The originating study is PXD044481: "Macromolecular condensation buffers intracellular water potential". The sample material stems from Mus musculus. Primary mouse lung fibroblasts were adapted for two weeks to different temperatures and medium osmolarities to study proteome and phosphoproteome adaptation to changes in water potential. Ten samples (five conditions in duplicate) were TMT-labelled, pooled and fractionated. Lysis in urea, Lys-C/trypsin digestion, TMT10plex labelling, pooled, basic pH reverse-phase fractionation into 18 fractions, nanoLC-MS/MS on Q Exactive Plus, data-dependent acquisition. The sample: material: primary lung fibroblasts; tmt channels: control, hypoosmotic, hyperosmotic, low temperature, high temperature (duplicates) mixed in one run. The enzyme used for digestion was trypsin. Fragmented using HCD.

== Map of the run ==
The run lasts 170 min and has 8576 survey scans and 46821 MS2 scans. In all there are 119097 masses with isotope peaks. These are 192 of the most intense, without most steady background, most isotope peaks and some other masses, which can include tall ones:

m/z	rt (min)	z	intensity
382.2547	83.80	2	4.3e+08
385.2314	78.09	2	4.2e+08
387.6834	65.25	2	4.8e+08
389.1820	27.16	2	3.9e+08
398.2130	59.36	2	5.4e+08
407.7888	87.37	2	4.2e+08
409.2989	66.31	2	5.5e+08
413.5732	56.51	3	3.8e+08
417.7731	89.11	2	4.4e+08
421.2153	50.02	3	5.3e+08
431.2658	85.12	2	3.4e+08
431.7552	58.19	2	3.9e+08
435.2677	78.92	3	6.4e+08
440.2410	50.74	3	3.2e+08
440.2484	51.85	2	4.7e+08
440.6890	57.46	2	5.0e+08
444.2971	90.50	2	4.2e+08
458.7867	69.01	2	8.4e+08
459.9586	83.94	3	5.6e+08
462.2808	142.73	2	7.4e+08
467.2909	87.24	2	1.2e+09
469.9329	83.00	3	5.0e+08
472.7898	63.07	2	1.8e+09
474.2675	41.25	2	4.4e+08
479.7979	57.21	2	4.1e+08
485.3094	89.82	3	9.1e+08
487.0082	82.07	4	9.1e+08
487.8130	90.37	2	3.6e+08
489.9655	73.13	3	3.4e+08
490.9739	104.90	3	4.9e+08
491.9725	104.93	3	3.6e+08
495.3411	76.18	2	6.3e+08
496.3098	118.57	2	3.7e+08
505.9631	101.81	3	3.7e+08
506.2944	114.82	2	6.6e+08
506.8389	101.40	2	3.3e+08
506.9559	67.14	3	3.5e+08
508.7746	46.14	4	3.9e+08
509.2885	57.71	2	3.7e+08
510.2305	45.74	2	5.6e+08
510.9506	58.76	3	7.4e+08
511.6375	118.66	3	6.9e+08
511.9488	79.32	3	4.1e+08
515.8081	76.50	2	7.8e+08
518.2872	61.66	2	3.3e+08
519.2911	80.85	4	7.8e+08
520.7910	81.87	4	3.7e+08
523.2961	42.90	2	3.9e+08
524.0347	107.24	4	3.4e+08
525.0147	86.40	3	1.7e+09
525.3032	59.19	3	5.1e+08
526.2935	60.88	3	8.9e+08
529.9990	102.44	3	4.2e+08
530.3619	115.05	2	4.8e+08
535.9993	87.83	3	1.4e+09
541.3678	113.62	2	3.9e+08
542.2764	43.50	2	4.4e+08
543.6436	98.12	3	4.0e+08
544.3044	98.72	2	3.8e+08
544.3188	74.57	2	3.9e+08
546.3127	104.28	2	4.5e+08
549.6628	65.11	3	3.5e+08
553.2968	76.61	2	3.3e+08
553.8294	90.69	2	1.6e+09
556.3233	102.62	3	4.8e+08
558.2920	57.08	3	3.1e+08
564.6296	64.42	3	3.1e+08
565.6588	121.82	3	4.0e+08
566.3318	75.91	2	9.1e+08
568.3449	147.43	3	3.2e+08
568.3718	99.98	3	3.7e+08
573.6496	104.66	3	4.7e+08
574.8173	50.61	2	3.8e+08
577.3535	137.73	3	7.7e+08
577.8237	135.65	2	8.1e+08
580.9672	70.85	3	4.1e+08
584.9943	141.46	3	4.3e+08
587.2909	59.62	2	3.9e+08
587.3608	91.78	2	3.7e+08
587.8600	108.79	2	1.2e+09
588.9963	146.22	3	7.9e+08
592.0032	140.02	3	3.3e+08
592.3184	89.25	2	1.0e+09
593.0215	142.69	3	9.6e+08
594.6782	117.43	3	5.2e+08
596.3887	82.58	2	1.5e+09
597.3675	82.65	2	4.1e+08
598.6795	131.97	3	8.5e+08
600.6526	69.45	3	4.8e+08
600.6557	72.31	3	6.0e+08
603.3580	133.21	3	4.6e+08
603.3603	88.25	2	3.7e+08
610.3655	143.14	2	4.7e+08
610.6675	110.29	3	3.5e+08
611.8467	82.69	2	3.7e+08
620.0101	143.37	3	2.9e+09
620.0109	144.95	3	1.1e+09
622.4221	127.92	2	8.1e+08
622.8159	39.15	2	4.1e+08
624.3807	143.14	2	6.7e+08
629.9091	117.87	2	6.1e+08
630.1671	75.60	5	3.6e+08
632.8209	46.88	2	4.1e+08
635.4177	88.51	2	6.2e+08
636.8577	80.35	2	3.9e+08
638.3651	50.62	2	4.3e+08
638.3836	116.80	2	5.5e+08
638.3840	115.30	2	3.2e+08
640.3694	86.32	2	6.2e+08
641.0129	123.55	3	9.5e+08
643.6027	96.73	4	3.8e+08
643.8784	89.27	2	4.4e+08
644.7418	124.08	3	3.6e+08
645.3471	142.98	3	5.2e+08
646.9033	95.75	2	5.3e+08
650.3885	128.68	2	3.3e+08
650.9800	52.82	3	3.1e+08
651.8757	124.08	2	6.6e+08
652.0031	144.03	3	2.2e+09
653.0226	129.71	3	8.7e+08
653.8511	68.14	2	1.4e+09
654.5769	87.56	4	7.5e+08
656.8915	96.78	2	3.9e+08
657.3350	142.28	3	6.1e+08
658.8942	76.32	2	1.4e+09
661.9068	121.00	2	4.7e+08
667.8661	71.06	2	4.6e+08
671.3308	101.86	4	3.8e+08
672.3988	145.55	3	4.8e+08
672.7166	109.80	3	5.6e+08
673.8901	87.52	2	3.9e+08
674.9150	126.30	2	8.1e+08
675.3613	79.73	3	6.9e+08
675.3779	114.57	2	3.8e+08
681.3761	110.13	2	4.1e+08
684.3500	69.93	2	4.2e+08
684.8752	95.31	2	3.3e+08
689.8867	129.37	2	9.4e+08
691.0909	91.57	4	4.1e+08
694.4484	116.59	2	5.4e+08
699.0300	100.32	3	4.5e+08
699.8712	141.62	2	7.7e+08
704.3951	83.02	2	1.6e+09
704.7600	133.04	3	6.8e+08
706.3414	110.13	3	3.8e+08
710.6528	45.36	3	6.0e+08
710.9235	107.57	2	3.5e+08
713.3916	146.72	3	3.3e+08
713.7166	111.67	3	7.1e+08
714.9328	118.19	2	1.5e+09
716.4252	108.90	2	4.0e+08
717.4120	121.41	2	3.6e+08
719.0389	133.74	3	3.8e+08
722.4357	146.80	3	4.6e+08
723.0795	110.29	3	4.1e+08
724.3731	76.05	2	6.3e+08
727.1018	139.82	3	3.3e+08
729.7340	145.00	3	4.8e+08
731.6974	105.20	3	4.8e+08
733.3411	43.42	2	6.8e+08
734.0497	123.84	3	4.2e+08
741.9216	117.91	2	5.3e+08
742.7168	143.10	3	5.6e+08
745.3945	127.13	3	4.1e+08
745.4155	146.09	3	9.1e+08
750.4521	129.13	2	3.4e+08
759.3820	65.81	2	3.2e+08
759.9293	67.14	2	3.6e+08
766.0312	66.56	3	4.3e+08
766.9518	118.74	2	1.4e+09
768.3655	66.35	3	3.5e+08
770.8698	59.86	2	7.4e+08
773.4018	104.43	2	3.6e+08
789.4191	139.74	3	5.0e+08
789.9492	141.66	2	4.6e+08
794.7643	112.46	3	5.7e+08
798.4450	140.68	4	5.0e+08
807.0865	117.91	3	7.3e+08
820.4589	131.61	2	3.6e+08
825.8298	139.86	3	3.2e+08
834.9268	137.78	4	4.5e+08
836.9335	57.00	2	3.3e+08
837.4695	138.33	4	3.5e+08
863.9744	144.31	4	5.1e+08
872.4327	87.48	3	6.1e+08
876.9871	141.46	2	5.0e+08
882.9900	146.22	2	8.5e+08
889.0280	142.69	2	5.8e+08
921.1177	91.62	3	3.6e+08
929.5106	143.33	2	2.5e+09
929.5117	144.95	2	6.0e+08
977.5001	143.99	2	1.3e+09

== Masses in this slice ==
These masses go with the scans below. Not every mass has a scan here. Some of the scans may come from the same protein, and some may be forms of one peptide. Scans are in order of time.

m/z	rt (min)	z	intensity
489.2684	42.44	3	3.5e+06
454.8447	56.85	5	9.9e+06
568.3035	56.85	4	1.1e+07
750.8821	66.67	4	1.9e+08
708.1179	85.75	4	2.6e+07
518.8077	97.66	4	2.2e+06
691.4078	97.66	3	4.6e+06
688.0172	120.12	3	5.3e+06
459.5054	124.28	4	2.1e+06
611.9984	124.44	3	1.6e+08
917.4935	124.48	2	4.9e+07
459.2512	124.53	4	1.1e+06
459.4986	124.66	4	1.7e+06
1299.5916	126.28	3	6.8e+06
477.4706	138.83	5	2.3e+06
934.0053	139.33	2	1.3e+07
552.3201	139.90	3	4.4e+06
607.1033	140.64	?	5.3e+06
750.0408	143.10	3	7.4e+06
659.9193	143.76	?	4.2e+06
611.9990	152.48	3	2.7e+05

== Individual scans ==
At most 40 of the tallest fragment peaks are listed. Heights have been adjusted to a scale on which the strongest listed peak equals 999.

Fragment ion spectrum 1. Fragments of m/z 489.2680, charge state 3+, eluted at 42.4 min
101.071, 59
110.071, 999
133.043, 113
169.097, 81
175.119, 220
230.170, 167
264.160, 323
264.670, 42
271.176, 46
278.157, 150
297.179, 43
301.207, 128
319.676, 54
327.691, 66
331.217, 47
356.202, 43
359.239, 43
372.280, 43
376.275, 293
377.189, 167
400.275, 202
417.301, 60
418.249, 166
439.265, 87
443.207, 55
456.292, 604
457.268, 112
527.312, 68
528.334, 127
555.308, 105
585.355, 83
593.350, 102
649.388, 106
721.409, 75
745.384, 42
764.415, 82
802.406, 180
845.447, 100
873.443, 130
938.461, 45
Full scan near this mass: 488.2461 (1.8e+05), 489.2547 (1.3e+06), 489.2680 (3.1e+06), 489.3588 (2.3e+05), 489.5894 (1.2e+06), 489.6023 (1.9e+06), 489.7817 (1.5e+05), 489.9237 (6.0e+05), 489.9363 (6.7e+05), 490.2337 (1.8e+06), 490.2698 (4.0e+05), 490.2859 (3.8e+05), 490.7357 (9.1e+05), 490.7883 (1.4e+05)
Leading candidate: [TMT6plex]-AVQGC[Carbamidomethyl]GAHPAIR
Confidence: confident
Source protein: Neurofibromin (Nf1, Q04690)
Annotated peaks: 175.119 = y1+ +R; 359.239 = y3+ +AI; 456.292 = y4+ +P; 593.350 = y5+ +H; 297.179 = y5++; 721.409 = y7+ +GA; 938.461 = y9+ +GC[Carbamidomethyl]; 301.207 = b1+ +[TMT6plex]-A; 400.275 = b2+ +V; 528.334 = b3+ +Q; 585.355 = b4+ +G; 745.384 = b5+ +C[Carbamidomethyl]; 802.406 = b6+ +G; 873.443 = b7+ +A; 271.176 = y2-NH3+; 439.265 = y4-NH3+; 372.280 = a2+; 845.447 = a7+; 169.097 = internal PA; 377.189 = internal AHPA; 101.071 = immonium Q; 110.071 = immonium H; 133.043 = immonium C(cam); 230.170 = whole tag

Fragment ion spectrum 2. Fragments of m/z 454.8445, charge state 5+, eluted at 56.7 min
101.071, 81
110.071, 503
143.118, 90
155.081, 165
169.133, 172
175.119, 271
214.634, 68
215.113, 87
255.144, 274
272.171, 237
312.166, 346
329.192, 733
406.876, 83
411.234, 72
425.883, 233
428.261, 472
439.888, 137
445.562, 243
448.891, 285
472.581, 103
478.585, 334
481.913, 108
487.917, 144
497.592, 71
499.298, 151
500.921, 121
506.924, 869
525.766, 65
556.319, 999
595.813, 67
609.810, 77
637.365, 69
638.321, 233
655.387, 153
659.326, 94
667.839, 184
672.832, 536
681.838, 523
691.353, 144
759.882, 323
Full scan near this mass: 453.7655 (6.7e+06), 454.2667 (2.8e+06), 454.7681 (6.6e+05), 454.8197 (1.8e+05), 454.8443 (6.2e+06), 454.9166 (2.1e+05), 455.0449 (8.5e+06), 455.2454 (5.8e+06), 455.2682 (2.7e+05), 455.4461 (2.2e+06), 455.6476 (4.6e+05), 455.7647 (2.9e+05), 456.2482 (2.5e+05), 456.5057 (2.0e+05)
Leading candidate: [TMT6plex]-HGNRGEP[Oxidation]GPAGSVGPVGAVGPR
Confidence: likely
Source protein: Collagen alpha-2(I) chain (Col1a2, Q01149), if the peptide is right
Annotated peaks: 175.119 = y1+ +R; 272.171 = y2+ +P; 329.192 = y3+ +G; 428.261 = y4+ +V; 214.634 = y4++; 499.298 = y5+ +A; 556.319 = y6+ +G; 655.387 = y7+ +V; 525.766 = b8++; 609.810 = b10++ +PA; 406.876 = b10+++; 638.321 = b11++ +G; 425.883 = b11+++; 681.838 = b12++ +S; 487.917 = b13+++ +V; 759.882 = b14++ +G; 506.924 = b14+++; 255.144 = y2-NH3+; 312.166 = y3-NH3+; 411.234 = y4-NH3+; 672.832 = b12-H2O++; 155.081 = internal GP; 110.071 = immonium H

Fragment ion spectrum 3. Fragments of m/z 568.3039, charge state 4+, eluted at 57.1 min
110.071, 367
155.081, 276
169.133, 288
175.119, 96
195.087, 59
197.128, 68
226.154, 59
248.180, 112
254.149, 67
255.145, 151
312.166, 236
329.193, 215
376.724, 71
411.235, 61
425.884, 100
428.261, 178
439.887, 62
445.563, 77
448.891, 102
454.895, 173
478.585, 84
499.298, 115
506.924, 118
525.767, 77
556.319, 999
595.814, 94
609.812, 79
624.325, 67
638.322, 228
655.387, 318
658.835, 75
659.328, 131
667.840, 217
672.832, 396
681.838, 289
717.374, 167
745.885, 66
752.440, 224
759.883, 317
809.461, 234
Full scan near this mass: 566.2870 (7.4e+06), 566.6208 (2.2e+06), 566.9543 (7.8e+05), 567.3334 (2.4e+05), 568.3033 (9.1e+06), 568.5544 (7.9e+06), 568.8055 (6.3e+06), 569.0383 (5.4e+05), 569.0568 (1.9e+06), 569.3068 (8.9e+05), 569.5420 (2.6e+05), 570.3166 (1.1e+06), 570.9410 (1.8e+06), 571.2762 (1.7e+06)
Leading candidate: [TMT6plex]-HGNRGEP[Oxidation]GPAGSVGPVGAVGPR
Confidence: likely
Source protein: Collagen alpha-2(I) chain (Col1a2, Q01149), if the peptide is right
Annotated peaks: 175.119 = y1+ +R; 329.193 = y3+ +GP; 428.261 = y4+ +V; 499.298 = y5+ +A; 556.319 = y6+ +G; 655.387 = y7+ +V; 752.440 = y8+ +P; 376.724 = y8++; 809.461 = y9+ +G; 525.767 = b8++; 609.812 = b10++ +PA; 638.322 = b11++ +G; 425.884 = b11+++; 681.838 = b12++ +S; 454.895 = b12+++; 759.883 = b14++ +VG; 506.924 = b14+++; 255.145 = y2-NH3+; 312.166 = y3-NH3+; 411.235 = y4-NH3+; 672.832 = b12-H2O++; 155.081 = internal GP; 169.133 = internal PV-CO; 197.128 = internal PV; 254.149 = internal VGP; 110.071 = immonium H

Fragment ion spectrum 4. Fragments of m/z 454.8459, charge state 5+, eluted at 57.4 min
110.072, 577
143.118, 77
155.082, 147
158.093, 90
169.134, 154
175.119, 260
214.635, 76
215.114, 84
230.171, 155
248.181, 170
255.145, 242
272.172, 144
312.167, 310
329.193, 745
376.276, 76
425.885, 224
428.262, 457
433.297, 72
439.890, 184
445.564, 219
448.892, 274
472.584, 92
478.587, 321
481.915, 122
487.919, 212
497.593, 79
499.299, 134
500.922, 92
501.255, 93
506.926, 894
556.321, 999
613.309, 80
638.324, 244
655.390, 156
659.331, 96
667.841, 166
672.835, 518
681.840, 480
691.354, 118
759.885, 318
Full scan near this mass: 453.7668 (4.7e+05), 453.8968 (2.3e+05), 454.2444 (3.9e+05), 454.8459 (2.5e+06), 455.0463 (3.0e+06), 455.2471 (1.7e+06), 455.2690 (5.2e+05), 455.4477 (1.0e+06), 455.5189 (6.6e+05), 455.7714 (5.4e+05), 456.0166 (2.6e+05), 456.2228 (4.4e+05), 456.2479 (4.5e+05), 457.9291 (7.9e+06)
Leading candidate: [TMT6plex]-HGNRGEP[Oxidation]GPAGSVGPVGAVGPR
Confidence: possible
Source protein: Collagen alpha-2(I) chain (Col1a2, Q01149), if the peptide is right
Annotated peaks: 175.119 = y1+ +R; 272.172 = y2+ +P; 329.193 = y3+ +G; 428.262 = y4+ +V; 214.635 = y4++; 499.299 = y5+ +A; 556.321 = y6+ +G; 655.390 = y7+ +V; 638.324 = b11++; 425.885 = b11+++; 681.840 = b12++ +S; 487.919 = b13+++ +V; 759.885 = b14++ +G; 506.926 = b14+++; 158.093 = y1-NH3+; 255.145 = y2-NH3+; 312.167 = y3-NH3+; 672.835 = b12-H2O++; 155.082 = internal GP; 110.072 = immonium H; 230.171 = whole tag

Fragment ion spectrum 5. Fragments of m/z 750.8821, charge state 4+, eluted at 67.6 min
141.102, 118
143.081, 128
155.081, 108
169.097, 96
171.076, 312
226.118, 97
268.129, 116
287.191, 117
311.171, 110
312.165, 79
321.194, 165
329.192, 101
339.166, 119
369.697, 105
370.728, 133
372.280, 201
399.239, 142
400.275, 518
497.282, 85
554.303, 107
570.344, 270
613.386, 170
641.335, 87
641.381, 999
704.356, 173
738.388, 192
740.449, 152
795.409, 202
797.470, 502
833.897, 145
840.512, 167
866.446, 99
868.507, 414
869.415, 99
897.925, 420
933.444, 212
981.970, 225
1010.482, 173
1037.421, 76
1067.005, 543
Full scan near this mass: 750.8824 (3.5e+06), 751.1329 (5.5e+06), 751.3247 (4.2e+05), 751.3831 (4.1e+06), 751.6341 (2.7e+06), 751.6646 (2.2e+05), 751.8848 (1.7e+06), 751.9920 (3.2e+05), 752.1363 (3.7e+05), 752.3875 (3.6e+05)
Leading candidate: [TMT6plex]-GIP[Oxidation]GAVGAP[Oxidation]GPAGASGDRGEAGAAGPSGPAGPR
Confidence: likely
Source protein: Collagen alpha-2(I) chain (Col1a2, Q01149), if the peptide is right
Annotated peaks: 329.192 = y3+ +GPR; 497.282 = y5+ +PA; 554.303 = y6+ +G; 641.335 = y7+ +S; 738.388 = y8+ +P; 369.697 = y8++; 795.409 = y9+ +G; 866.446 = y10+ +A; 704.356 = y16++; 833.897 = y19++ +SGD; 869.415 = y20++ +A; 897.925 = y21++ +G; 933.444 = y22++ +A; 981.970 = y23++ +P; 1010.482 = y24++ +G; 1067.005 = y25++ +P[Oxidation]; 287.191 = b1+ +[TMT6plex]-G; 400.275 = b2+ +I; 570.344 = b4+ +P[Oxidation]G; 641.381 = b5+ +A; 740.449 = b6+ +V; 797.470 = b7+ +G; 868.507 = b8+ +A; 312.165 = y3-NH3+; 372.280 = a2+; 613.386 = a5+; 840.512 = a8+; 141.102 = internal PA-CO; 143.081 = internal AA; 155.081 = internal GP; 169.097 = internal PA; 171.076 = internal P[Oxidation]G; 226.118 = internal GPA; 268.129 = internal P[Oxidation]GP; 339.166 = internal AP[Oxidation]GP

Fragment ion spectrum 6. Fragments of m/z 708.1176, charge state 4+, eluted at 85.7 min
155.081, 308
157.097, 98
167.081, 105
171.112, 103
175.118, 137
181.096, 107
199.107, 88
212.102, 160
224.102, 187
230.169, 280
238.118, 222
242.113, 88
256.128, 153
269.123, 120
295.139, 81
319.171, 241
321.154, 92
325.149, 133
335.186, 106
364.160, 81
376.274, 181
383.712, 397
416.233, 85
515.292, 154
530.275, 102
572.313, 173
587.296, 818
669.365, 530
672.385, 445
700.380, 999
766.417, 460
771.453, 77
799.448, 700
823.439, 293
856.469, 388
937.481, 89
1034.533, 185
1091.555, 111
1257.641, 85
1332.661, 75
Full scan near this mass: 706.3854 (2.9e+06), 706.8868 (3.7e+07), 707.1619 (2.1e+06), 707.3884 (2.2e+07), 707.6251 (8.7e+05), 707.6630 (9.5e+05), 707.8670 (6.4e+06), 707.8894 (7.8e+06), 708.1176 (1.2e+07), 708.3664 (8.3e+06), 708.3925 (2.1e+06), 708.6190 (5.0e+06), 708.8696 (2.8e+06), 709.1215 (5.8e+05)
Leading candidate: [TMT6plex]-GENGIVGPTGSVGAAGPSGPNGPPGPVGSR with an M+1 precursor
Confidence: confident
Source protein: Collagen alpha-2(I) chain (Col1a2, Q01149)
Annotated peaks: 175.118 = y1+ +R; 319.171 = y3+ +GS; 515.292 = y5+ +PV; 572.313 = y6+ +G; 669.365 = y7+ +P; 335.186 = y7++; 766.417 = y8+ +P; 383.712 = y8++; 823.439 = y9+ +G; 937.481 = y10+ +N; 1034.533 = y11+ +P; 1091.555 = y12+ +G; 1332.661 = y15+ +GPS; 416.233 = b2+ +[TMT6plex]-GE; 530.275 = b3+ +N; 587.296 = b4+ +G; 700.380 = b5+ +I; 799.448 = b6+ +V; 856.469 = b7+ +G; 672.385 = a5+; 771.453 = a6+; 155.081 = internal GP; 157.097 = internal VG; 171.112 = internal GI; 181.096 = internal PT-H2O; 199.107 = internal PT; 212.102 = internal PN; 224.102 = internal GPS-H2O; 238.118 = internal GPT-H2O; 242.113 = internal GPS; 256.128 = internal GPT; 269.123 = internal GPN; 230.169 = whole tag

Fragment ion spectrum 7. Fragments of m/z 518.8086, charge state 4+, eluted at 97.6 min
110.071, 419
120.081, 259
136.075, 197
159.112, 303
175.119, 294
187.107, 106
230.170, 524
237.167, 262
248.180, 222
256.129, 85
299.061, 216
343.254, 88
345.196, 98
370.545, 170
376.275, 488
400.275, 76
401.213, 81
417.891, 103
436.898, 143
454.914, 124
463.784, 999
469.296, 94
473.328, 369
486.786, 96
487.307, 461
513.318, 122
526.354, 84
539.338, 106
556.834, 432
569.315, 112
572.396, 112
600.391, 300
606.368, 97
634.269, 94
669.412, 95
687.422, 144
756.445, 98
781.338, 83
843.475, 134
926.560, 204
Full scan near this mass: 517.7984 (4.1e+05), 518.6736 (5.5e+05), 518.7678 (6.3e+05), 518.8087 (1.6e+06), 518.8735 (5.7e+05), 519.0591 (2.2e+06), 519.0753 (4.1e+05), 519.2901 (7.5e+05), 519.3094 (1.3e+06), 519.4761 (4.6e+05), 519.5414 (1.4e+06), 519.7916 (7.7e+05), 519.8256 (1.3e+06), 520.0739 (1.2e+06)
Leading candidate: [TMT6plex]-IGSLSSSVSVPAK[TMT6plex]PER
Confidence: confident
Source protein: Zinc finger CCCH domain-containing protein 14 (Zc3h14, Q8BJ05)
Annotated peaks: 175.119 = y1+ +R; 401.213 = y3+ +PE; 926.560 = y6+ +PAK[TMT6plex]; 463.784 = y6++; 513.318 = y7++ +V; 556.834 = y8++ +S; 606.368 = y9++ +V; 343.254 = b1+ +[TMT6plex]-I; 400.275 = b2+ +G; 487.307 = b3+ +S; 600.391 = b4+ +L; 687.422 = b5+ +S; 469.296 = b3-H2O+; 669.412 = b5-H2O+; 756.445 = b6-H2O+; 843.475 = b7-H2O+; 572.396 = a4+; 159.112 = internal SV-CO; 187.107 = internal SV; 526.354 = internal PAK[TMT6plex]; 230.170 = whole tag

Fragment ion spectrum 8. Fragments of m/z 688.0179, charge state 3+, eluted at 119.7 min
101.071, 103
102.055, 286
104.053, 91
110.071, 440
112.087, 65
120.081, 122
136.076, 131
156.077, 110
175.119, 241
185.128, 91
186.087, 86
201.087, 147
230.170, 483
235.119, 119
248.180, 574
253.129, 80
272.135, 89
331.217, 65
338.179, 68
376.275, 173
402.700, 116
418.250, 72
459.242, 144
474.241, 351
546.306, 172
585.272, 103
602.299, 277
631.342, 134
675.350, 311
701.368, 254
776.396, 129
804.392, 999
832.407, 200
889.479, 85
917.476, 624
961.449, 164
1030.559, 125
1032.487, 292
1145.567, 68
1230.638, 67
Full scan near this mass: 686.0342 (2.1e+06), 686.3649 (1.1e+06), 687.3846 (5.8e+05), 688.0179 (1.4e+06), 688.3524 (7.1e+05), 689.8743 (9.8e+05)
Leading candidate: [TMT6plex]-TSQEELLAEMVQGQNR
Confidence: confident
Source protein: Zinc finger CCCH domain-containing protein 14 (Zc3h14, Q8BJ05)
Annotated peaks: 175.119 = y1+ +R; 474.241 = y4+ +GQN; 602.299 = y5+ +Q; 701.368 = y6+ +V; 832.407 = y7+ +M; 961.449 = y8+ +E; 1032.487 = y9+ +A; 1145.567 = y10+ +L; 331.217 = b1+ +[TMT6plex]-T; 418.250 = b2+ +S; 546.306 = b3+ +Q; 675.350 = b4+ +E; 804.392 = b5+ +E; 917.476 = b6+ +L; 1030.559 = b7+ +L; 1230.638 = b9+ +AE; 272.135 = y2-NH3+; 585.272 = y5-NH3+; 776.396 = a5+; 889.479 = a6+; 185.128 = internal LA; 186.087 = internal QG; 201.087 = internal AE; 101.071 = immonium Q; 102.055 = immonium E; 104.053 = immonium M; 112.087 = immonium R-NH3; 230.170 = whole tag

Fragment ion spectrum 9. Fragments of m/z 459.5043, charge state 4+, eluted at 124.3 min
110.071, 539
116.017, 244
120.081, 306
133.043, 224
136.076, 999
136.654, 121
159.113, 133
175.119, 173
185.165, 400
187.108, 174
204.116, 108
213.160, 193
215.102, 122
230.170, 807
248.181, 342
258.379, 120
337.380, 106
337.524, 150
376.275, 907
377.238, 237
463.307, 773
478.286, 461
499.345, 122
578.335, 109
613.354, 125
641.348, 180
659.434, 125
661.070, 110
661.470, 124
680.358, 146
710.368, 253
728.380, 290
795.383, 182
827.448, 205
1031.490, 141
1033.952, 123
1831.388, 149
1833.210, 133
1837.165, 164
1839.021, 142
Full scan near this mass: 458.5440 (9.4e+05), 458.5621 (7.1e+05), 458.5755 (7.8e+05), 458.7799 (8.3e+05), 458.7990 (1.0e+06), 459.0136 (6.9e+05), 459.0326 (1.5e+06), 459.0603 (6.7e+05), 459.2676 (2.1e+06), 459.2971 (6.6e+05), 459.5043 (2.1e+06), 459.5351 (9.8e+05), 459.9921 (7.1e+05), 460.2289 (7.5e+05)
Leading candidate: [TMT6plex]-FTYSVLVDGC[Carbamidomethyl]SK[TMT6plex] with an M+1 precursor
Confidence: probable
Source protein: Collagen alpha-2(I) chain (Col1a2, Q01149)
Annotated peaks: 376.275 = y1+ +K[TMT6plex]; 463.307 = y2+ +S; 680.358 = y4+ +GC[Carbamidomethyl]; 795.383 = y5+ +D; 377.238 = b1+ +[TMT6plex]-F; 478.286 = b2+ +T; 641.348 = b3+ +Y; 728.380 = b4+ +S; 827.448 = b5+ +V; 710.368 = b4-H2O+; 613.354 = a3+; 159.113 = internal SV-CO; 185.165 = internal VL-CO; 187.108 = internal SV; 213.160 = internal VL; 215.102 = internal VD; 120.081 = immonium F; 133.043 = immonium C(cam); 136.076 = immonium Y; 230.170 = whole tag

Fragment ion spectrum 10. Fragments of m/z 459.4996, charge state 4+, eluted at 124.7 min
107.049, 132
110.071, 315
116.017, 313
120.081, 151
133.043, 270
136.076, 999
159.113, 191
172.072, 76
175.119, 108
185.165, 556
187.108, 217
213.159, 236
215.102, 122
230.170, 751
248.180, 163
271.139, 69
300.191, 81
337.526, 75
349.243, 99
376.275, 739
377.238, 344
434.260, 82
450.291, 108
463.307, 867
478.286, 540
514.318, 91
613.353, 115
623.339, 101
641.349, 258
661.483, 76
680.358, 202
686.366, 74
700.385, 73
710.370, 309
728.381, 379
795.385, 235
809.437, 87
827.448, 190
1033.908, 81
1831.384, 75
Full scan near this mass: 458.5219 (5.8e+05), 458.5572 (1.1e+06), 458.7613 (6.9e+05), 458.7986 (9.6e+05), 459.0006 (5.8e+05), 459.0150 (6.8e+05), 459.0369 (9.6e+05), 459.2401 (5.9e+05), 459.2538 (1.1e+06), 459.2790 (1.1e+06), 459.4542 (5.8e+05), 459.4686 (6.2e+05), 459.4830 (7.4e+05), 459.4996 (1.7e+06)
Leading candidate: [TMT6plex]-FTYSVLVDGC[Carbamidomethyl]SK[TMT6plex] with an M+1 precursor
Confidence: confident
Source protein: Collagen alpha-2(I) chain (Col1a2, Q01149)
Annotated peaks: 376.275 = y1+ +K[TMT6plex]; 463.307 = y2+ +S; 623.339 = y3+ +C[Carbamidomethyl]; 680.358 = y4+ +G; 795.385 = y5+ +D; 377.238 = b1+ +[TMT6plex]-F; 478.286 = b2+ +T; 641.349 = b3+ +Y; 728.381 = b4+ +S; 827.448 = b5+ +V; 710.370 = b4-H2O+; 809.437 = b5-H2O+; 349.243 = a1+; 450.291 = a2+; 613.353 = a3+; 700.385 = a4+; 159.113 = internal SV-CO; 185.165 = internal VL-CO; 187.108 = internal SV; 213.159 = internal VL; 215.102 = internal VD; 300.191 = internal SVL; 120.081 = immonium F; 133.043 = immonium C(cam); 136.076 = immonium Y; 230.170 = whole tag

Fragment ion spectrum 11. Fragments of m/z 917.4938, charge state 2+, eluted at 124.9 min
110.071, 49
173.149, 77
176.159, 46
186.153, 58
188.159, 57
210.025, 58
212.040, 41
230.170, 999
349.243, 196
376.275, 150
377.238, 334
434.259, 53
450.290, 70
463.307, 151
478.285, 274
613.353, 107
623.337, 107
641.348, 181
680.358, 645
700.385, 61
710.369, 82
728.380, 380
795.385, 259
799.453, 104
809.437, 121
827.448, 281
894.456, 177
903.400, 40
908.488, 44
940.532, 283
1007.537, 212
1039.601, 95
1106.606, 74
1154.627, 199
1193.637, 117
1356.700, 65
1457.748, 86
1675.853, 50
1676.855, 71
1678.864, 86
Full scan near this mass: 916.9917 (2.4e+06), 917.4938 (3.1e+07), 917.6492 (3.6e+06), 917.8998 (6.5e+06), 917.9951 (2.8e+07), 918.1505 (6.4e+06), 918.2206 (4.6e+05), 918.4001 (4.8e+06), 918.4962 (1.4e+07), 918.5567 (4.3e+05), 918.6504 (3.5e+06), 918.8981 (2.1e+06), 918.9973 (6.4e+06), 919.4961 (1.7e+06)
Leading candidate: [TMT6plex]-FTYSVLVDGC[Carbamidomethyl]SK[TMT6plex]
Confidence: confident
Source protein: Collagen alpha-2(I) chain (Col1a2, Q01149)
Annotated peaks: 376.275 = y1+ +K[TMT6plex]; 463.307 = y2+ +S; 623.337 = y3+ +C[Carbamidomethyl]; 680.358 = y4+ +G; 795.385 = y5+ +D; 894.456 = y6+ +V; 1007.537 = y7+ +L; 1106.606 = y8+ +V; 1193.637 = y9+ +S; 1356.700 = y10+ +Y; 1457.748 = y11+ +T; 377.238 = b1+ +[TMT6plex]-F; 478.285 = b2+ +T; 641.348 = b3+ +Y; 728.380 = b4+ +S; 827.448 = b5+ +V; 940.532 = b6+ +L; 1039.601 = b7+ +V; 1154.627 = b8+ +D; 710.369 = b4-H2O+; 809.437 = b5-H2O+; 349.243 = a1+; 450.290 = a2+; 613.353 = a3+; 700.385 = a4+; 799.453 = a5+; 908.488 = precursor-H2O++; 230.170 = whole tag

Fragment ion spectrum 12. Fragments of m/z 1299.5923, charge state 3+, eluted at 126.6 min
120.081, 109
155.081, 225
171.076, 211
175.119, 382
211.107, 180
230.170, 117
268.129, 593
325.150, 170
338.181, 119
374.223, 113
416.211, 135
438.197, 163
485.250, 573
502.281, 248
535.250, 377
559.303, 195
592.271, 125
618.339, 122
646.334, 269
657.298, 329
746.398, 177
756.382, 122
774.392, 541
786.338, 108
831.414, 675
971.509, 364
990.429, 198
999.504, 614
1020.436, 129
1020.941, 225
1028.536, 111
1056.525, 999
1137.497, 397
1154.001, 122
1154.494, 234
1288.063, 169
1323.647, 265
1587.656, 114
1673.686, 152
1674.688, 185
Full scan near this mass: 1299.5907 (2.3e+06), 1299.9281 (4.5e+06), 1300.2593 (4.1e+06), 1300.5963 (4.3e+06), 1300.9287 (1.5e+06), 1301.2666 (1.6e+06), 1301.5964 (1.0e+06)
Leading candidate: [TMT6plex]-GSQGSQGPAGPP[Oxidation]GPP[Oxidation]GPP[Oxidation]GPP[Oxidation]GVSGGGYDFGFEGDFYR
Confidence: possible
Source protein: Collagen alpha-2(I) chain (Col1a2, Q01149), if the peptide is right
Annotated peaks: 175.119 = y1+ +R; 338.181 = y2+ +Y; 485.250 = y3+ +F; 657.298 = y5+ +GD; 786.338 = y6+ +E; 990.429 = y8+ +GF; 1137.497 = y9+ +F; 1673.686 = y15+; 1020.436 = y19++; 1154.001 = y22++ +PP[Oxidation]G; 374.223 = b2+ +[TMT6plex]-GS; 502.281 = b3+ +Q; 559.303 = b4+ +G; 646.334 = b5+ +S; 774.392 = b6+ +Q; 831.414 = b7+ +G; 999.504 = b9+ +PA; 1056.525 = b10+ +G; 1323.647 = b13+ +PP[Oxidation]G; 756.382 = b6-H2O+; 618.339 = a5+; 746.398 = a6+; 971.509 = a9+; 1028.536 = a10+; 155.081 = internal GP; 171.076 = internal P[Oxidation]G; 211.107 = internal PP[Oxidation]; 268.129 = internal GPP[Oxidation]; 325.150 = internal GPP[Oxidation]G; 438.197 = internal P[Oxidation]GPP[Oxidation]G; 535.250 = internal PP[Oxidation]GPP[Oxidation]G; 120.081 = immonium F; 230.170 = whole tag; 1020.941 = y19++ 13C; 1154.494 = y22++ 13C; 1674.688 = y15+ 13C

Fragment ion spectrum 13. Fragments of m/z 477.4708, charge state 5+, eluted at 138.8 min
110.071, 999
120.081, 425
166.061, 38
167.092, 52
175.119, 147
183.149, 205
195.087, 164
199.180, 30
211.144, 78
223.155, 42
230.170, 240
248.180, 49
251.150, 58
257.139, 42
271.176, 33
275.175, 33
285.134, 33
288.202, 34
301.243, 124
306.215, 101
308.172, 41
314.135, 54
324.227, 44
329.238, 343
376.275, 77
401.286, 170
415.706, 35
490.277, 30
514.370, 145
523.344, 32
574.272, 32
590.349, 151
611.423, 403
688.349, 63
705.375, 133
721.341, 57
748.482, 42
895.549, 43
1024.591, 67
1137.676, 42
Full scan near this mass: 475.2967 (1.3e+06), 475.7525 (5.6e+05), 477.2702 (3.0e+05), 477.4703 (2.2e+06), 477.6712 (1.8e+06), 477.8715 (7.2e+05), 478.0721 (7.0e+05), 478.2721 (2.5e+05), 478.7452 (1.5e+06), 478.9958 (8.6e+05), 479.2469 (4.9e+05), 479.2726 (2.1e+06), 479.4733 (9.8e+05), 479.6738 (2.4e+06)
Leading candidate: [TMT6plex]-VFNDPIHGHIEFHPLLIR
Confidence: confident
Source protein: Deoxynucleoside triphosphate triphosphohydrolase SAMHD1 (Samhd1, Q60710)
Annotated peaks: 175.119 = y1+ +R; 288.202 = y2+ +I; 401.286 = y3+ +L; 514.370 = y4+ +L; 611.423 = y5+ +P; 306.215 = y5++; 748.482 = y6+ +H; 895.549 = y7+ +F; 1024.591 = y8+ +E; 1137.676 = y9+ +I; 490.277 = y12+++ +HGH; 329.238 = b1+ +[TMT6plex]-V; 590.349 = b3+ +FN; 705.375 = b4+ +D; 271.176 = y2-NH3+; 688.349 = b4-NH3+; 301.243 = a1+; 167.092 = internal HG-CO; 183.149 = internal PI-CO; 195.087 = internal HG; 211.144 = internal PI; 223.155 = internal IH-CO; 251.150 = internal IH; 257.139 = internal FH-CO; 285.134 = internal FH; 308.172 = internal IHG; 324.227 = internal PLL; 110.071 = immonium H; 120.081 = immonium F; 230.170 = whole tag

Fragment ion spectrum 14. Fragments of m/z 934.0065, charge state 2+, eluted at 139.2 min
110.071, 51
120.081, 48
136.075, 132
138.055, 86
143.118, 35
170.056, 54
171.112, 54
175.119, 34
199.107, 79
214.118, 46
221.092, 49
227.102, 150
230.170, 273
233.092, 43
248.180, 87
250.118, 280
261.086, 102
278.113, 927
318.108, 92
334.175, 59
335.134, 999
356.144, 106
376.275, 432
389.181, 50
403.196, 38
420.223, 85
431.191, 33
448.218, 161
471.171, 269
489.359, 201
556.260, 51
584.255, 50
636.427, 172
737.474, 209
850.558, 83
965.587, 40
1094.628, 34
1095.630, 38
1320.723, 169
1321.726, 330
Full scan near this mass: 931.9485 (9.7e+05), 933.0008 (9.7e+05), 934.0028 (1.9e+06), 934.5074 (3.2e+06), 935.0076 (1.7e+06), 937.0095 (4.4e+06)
Leading candidate: NYGLVPEEDITFIK[TMT6plex]
Confidence: confident
Source protein: Deoxynucleoside triphosphate triphosphohydrolase SAMHD1 (Samhd1, Q60710)
Annotated peaks: 376.275 = y1+ +K[TMT6plex]; 489.359 = y2+ +I; 636.427 = y3+ +F; 737.474 = y4+ +T; 850.558 = y5+ +I; 965.587 = y6+ +D; 1094.628 = y7+ +E; 1320.723 = y9+ +PE; 278.113 = b2+ +NY; 335.134 = b3+ +G; 448.218 = b4+ +L; 261.086 = b2-NH3+; 318.108 = b3-NH3+; 431.191 = b4-NH3+; 250.118 = a2+; 420.223 = a4+; 143.118 = internal GL-CO; 171.112 = internal GL; 199.107 = internal PE-CO; 221.092 = internal YG; 227.102 = internal PE; 334.175 = internal YGL; 356.144 = internal PEE; 471.171 = internal PEED; 584.255 = internal PEEDI; 120.081 = immonium F; 136.075 = immonium Y; 230.170 = whole tag; 1095.630 = y7+ 13C

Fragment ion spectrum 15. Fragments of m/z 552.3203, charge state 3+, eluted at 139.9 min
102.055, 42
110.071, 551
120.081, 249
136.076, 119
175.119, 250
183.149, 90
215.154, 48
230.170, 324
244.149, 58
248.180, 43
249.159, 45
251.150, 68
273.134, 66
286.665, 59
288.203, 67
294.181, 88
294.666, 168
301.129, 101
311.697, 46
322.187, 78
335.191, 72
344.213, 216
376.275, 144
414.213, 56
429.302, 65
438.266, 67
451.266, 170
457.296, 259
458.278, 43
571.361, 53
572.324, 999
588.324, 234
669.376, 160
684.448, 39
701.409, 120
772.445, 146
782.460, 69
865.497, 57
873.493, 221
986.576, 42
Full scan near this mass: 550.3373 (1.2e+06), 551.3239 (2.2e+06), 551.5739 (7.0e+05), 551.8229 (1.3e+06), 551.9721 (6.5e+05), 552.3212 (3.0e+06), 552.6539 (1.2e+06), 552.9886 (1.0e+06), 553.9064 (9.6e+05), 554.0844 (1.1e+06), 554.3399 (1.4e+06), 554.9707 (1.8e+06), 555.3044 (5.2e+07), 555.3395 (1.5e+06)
Leading candidate: [TMT6plex]-NIDPLTALHYLR
Confidence: confident
Source protein: BLOC-2 complex member HPS3 (Hps3, Q91VB4)
Annotated peaks: 175.119 = y1+ +R; 288.203 = y2+ +L; 451.266 = y3+ +Y; 588.324 = y4+ +H; 294.666 = y4++; 701.409 = y5+ +L; 772.445 = y6+ +A; 873.493 = y7+ +T; 986.576 = y8+ +L; 344.213 = b1+ +[TMT6plex]-N; 457.296 = b2+ +I; 572.324 = b3+ +D; 669.376 = b4+ +P; 782.460 = b5+ +L; 865.497 = b6-H2O+; 429.302 = a2+; 251.150 = internal LH; 273.134 = internal HY-CO; 301.129 = internal HY; 322.187 = internal ALH; 414.213 = internal LHY; 110.071 = immonium H; 136.076 = immonium Y; 230.170 = whole tag

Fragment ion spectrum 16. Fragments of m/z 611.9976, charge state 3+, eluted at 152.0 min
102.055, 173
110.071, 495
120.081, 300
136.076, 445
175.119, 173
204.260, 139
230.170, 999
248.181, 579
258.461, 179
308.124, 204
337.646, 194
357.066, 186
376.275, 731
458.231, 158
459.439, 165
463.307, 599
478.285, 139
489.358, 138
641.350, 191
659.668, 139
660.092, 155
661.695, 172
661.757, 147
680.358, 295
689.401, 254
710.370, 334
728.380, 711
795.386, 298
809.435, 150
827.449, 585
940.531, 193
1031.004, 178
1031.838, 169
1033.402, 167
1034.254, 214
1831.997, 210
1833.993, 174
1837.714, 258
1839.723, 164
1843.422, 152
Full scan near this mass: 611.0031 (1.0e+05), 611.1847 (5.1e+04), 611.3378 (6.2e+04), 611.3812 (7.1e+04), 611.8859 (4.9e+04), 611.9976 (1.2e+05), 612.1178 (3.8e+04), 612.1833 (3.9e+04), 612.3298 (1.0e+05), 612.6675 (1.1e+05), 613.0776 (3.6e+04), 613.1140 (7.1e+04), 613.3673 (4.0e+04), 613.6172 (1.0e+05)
The same neutral mass as scan 11, in a different charge state, but 27 min later. Shared peaks include that scan's b3+, b4+, b5+, b6+, y1+, y2+, y4+ and y5+.
Leading candidate: [TMT6plex]-FTYSVLVDGC[Carbamidomethyl]SK[TMT6plex]
Confidence: confident
Source protein: Collagen alpha-2(I) chain (Col1a2, Q01149)
Annotated peaks: 376.275 = y1+ +K[TMT6plex]; 463.307 = y2+ +S; 680.358 = y4+ +GC[Carbamidomethyl]; 795.386 = y5+ +D; 478.285 = b2+ +[TMT6plex]-FT; 641.350 = b3+ +Y; 728.380 = b4+ +S; 827.449 = b5+ +V; 940.531 = b6+ +L; 710.370 = b4-H2O+; 809.435 = b5-H2O+; 120.081 = immonium F; 136.076 = immonium Y; 230.170 = whole tag

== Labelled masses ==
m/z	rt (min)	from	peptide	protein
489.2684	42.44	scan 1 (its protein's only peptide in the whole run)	[TMT6plex]-AVQGC[Carbamidomethyl]GAHPAIR	Nf1 (rests on one peptide)
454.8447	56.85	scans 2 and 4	[TMT6plex]-HGNRGEP[Oxidation]GPAGSVGPVGAVGPR (uncertain)	Col1a2, if the peptide is right
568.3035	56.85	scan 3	[TMT6plex]-HGNRGEP[Oxidation]GPAGSVGPVGAVGPR (uncertain)	Col1a2, if the peptide is right
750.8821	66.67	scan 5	[TMT6plex]-GIP[Oxidation]GAVGAP[Oxidation]GPAGASGDRGEAGAAGPSGPAGPR (uncertain)	Col1a2, if the peptide is right
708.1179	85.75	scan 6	[TMT6plex]-GENGIVGPTGSVGAAGPSGPNGPPGPVGSR with an M+1 precursor	Col1a2
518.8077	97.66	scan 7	[TMT6plex]-IGSLSSSVSVPAK[TMT6plex]PER	Zc3h14
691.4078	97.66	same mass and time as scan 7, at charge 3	[TMT6plex]-IGSLSSSVSVPAK[TMT6plex]PER	Zc3h14
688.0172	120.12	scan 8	[TMT6plex]-TSQEELLAEMVQGQNR	Zc3h14
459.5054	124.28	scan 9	[TMT6plex]-FTYSVLVDGC[Carbamidomethyl]SK[TMT6plex] with an M+1 precursor	Col1a2
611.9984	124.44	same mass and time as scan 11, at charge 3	[TMT6plex]-FTYSVLVDGC[Carbamidomethyl]SK[TMT6plex]	Col1a2
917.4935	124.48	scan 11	[TMT6plex]-FTYSVLVDGC[Carbamidomethyl]SK[TMT6plex]	Col1a2
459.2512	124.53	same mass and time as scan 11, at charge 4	[TMT6plex]-FTYSVLVDGC[Carbamidomethyl]SK[TMT6plex]	Col1a2
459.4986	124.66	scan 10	[TMT6plex]-FTYSVLVDGC[Carbamidomethyl]SK[TMT6plex] with an M+1 precursor	Col1a2
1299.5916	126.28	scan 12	[TMT6plex]-GSQGSQGPAGPP[Oxidation]GPP[Oxidation]GPP[Oxidation]GPP[Oxidation]GVSGGGYDFGFEGDFYR (uncertain)	Col1a2, if the peptide is right
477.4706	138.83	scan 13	[TMT6plex]-VFNDPIHGHIEFHPLLIR	Samhd1
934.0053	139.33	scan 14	NYGLVPEEDITFIK[TMT6plex]	Samhd1
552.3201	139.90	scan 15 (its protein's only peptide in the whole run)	[TMT6plex]-NIDPLTALHYLR	Hps3 (rests on one peptide)
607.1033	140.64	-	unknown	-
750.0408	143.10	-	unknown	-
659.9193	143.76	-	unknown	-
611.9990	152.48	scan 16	[TMT6plex]-FTYSVLVDGC[Carbamidomethyl]SK[TMT6plex]	Col1a2

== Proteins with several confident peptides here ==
- Scans 6, 9, 10, 11 and 16: 2 peptides of Collagen alpha-2(I) chain (Col1a2, Q01149). These scans cover residues 754-783 and 1314-1325 of its 1372 residues. Scans 2, 3, 4, 5 and 12 may belong here too.
- Scans 7 and 8: 2 peptides of Zinc finger CCCH domain-containing protein 14 (Zc3h14, Q8BJ05). These scans cover residues 325-340 and 389-404 of its 735 residues.
- Scans 13 and 14: 2 peptides of Deoxynucleoside triphosphate triphosphohydrolase SAMHD1 (Samhd1, Q60710). These scans cover residues 149-166 and 288-301 of its 658 residues.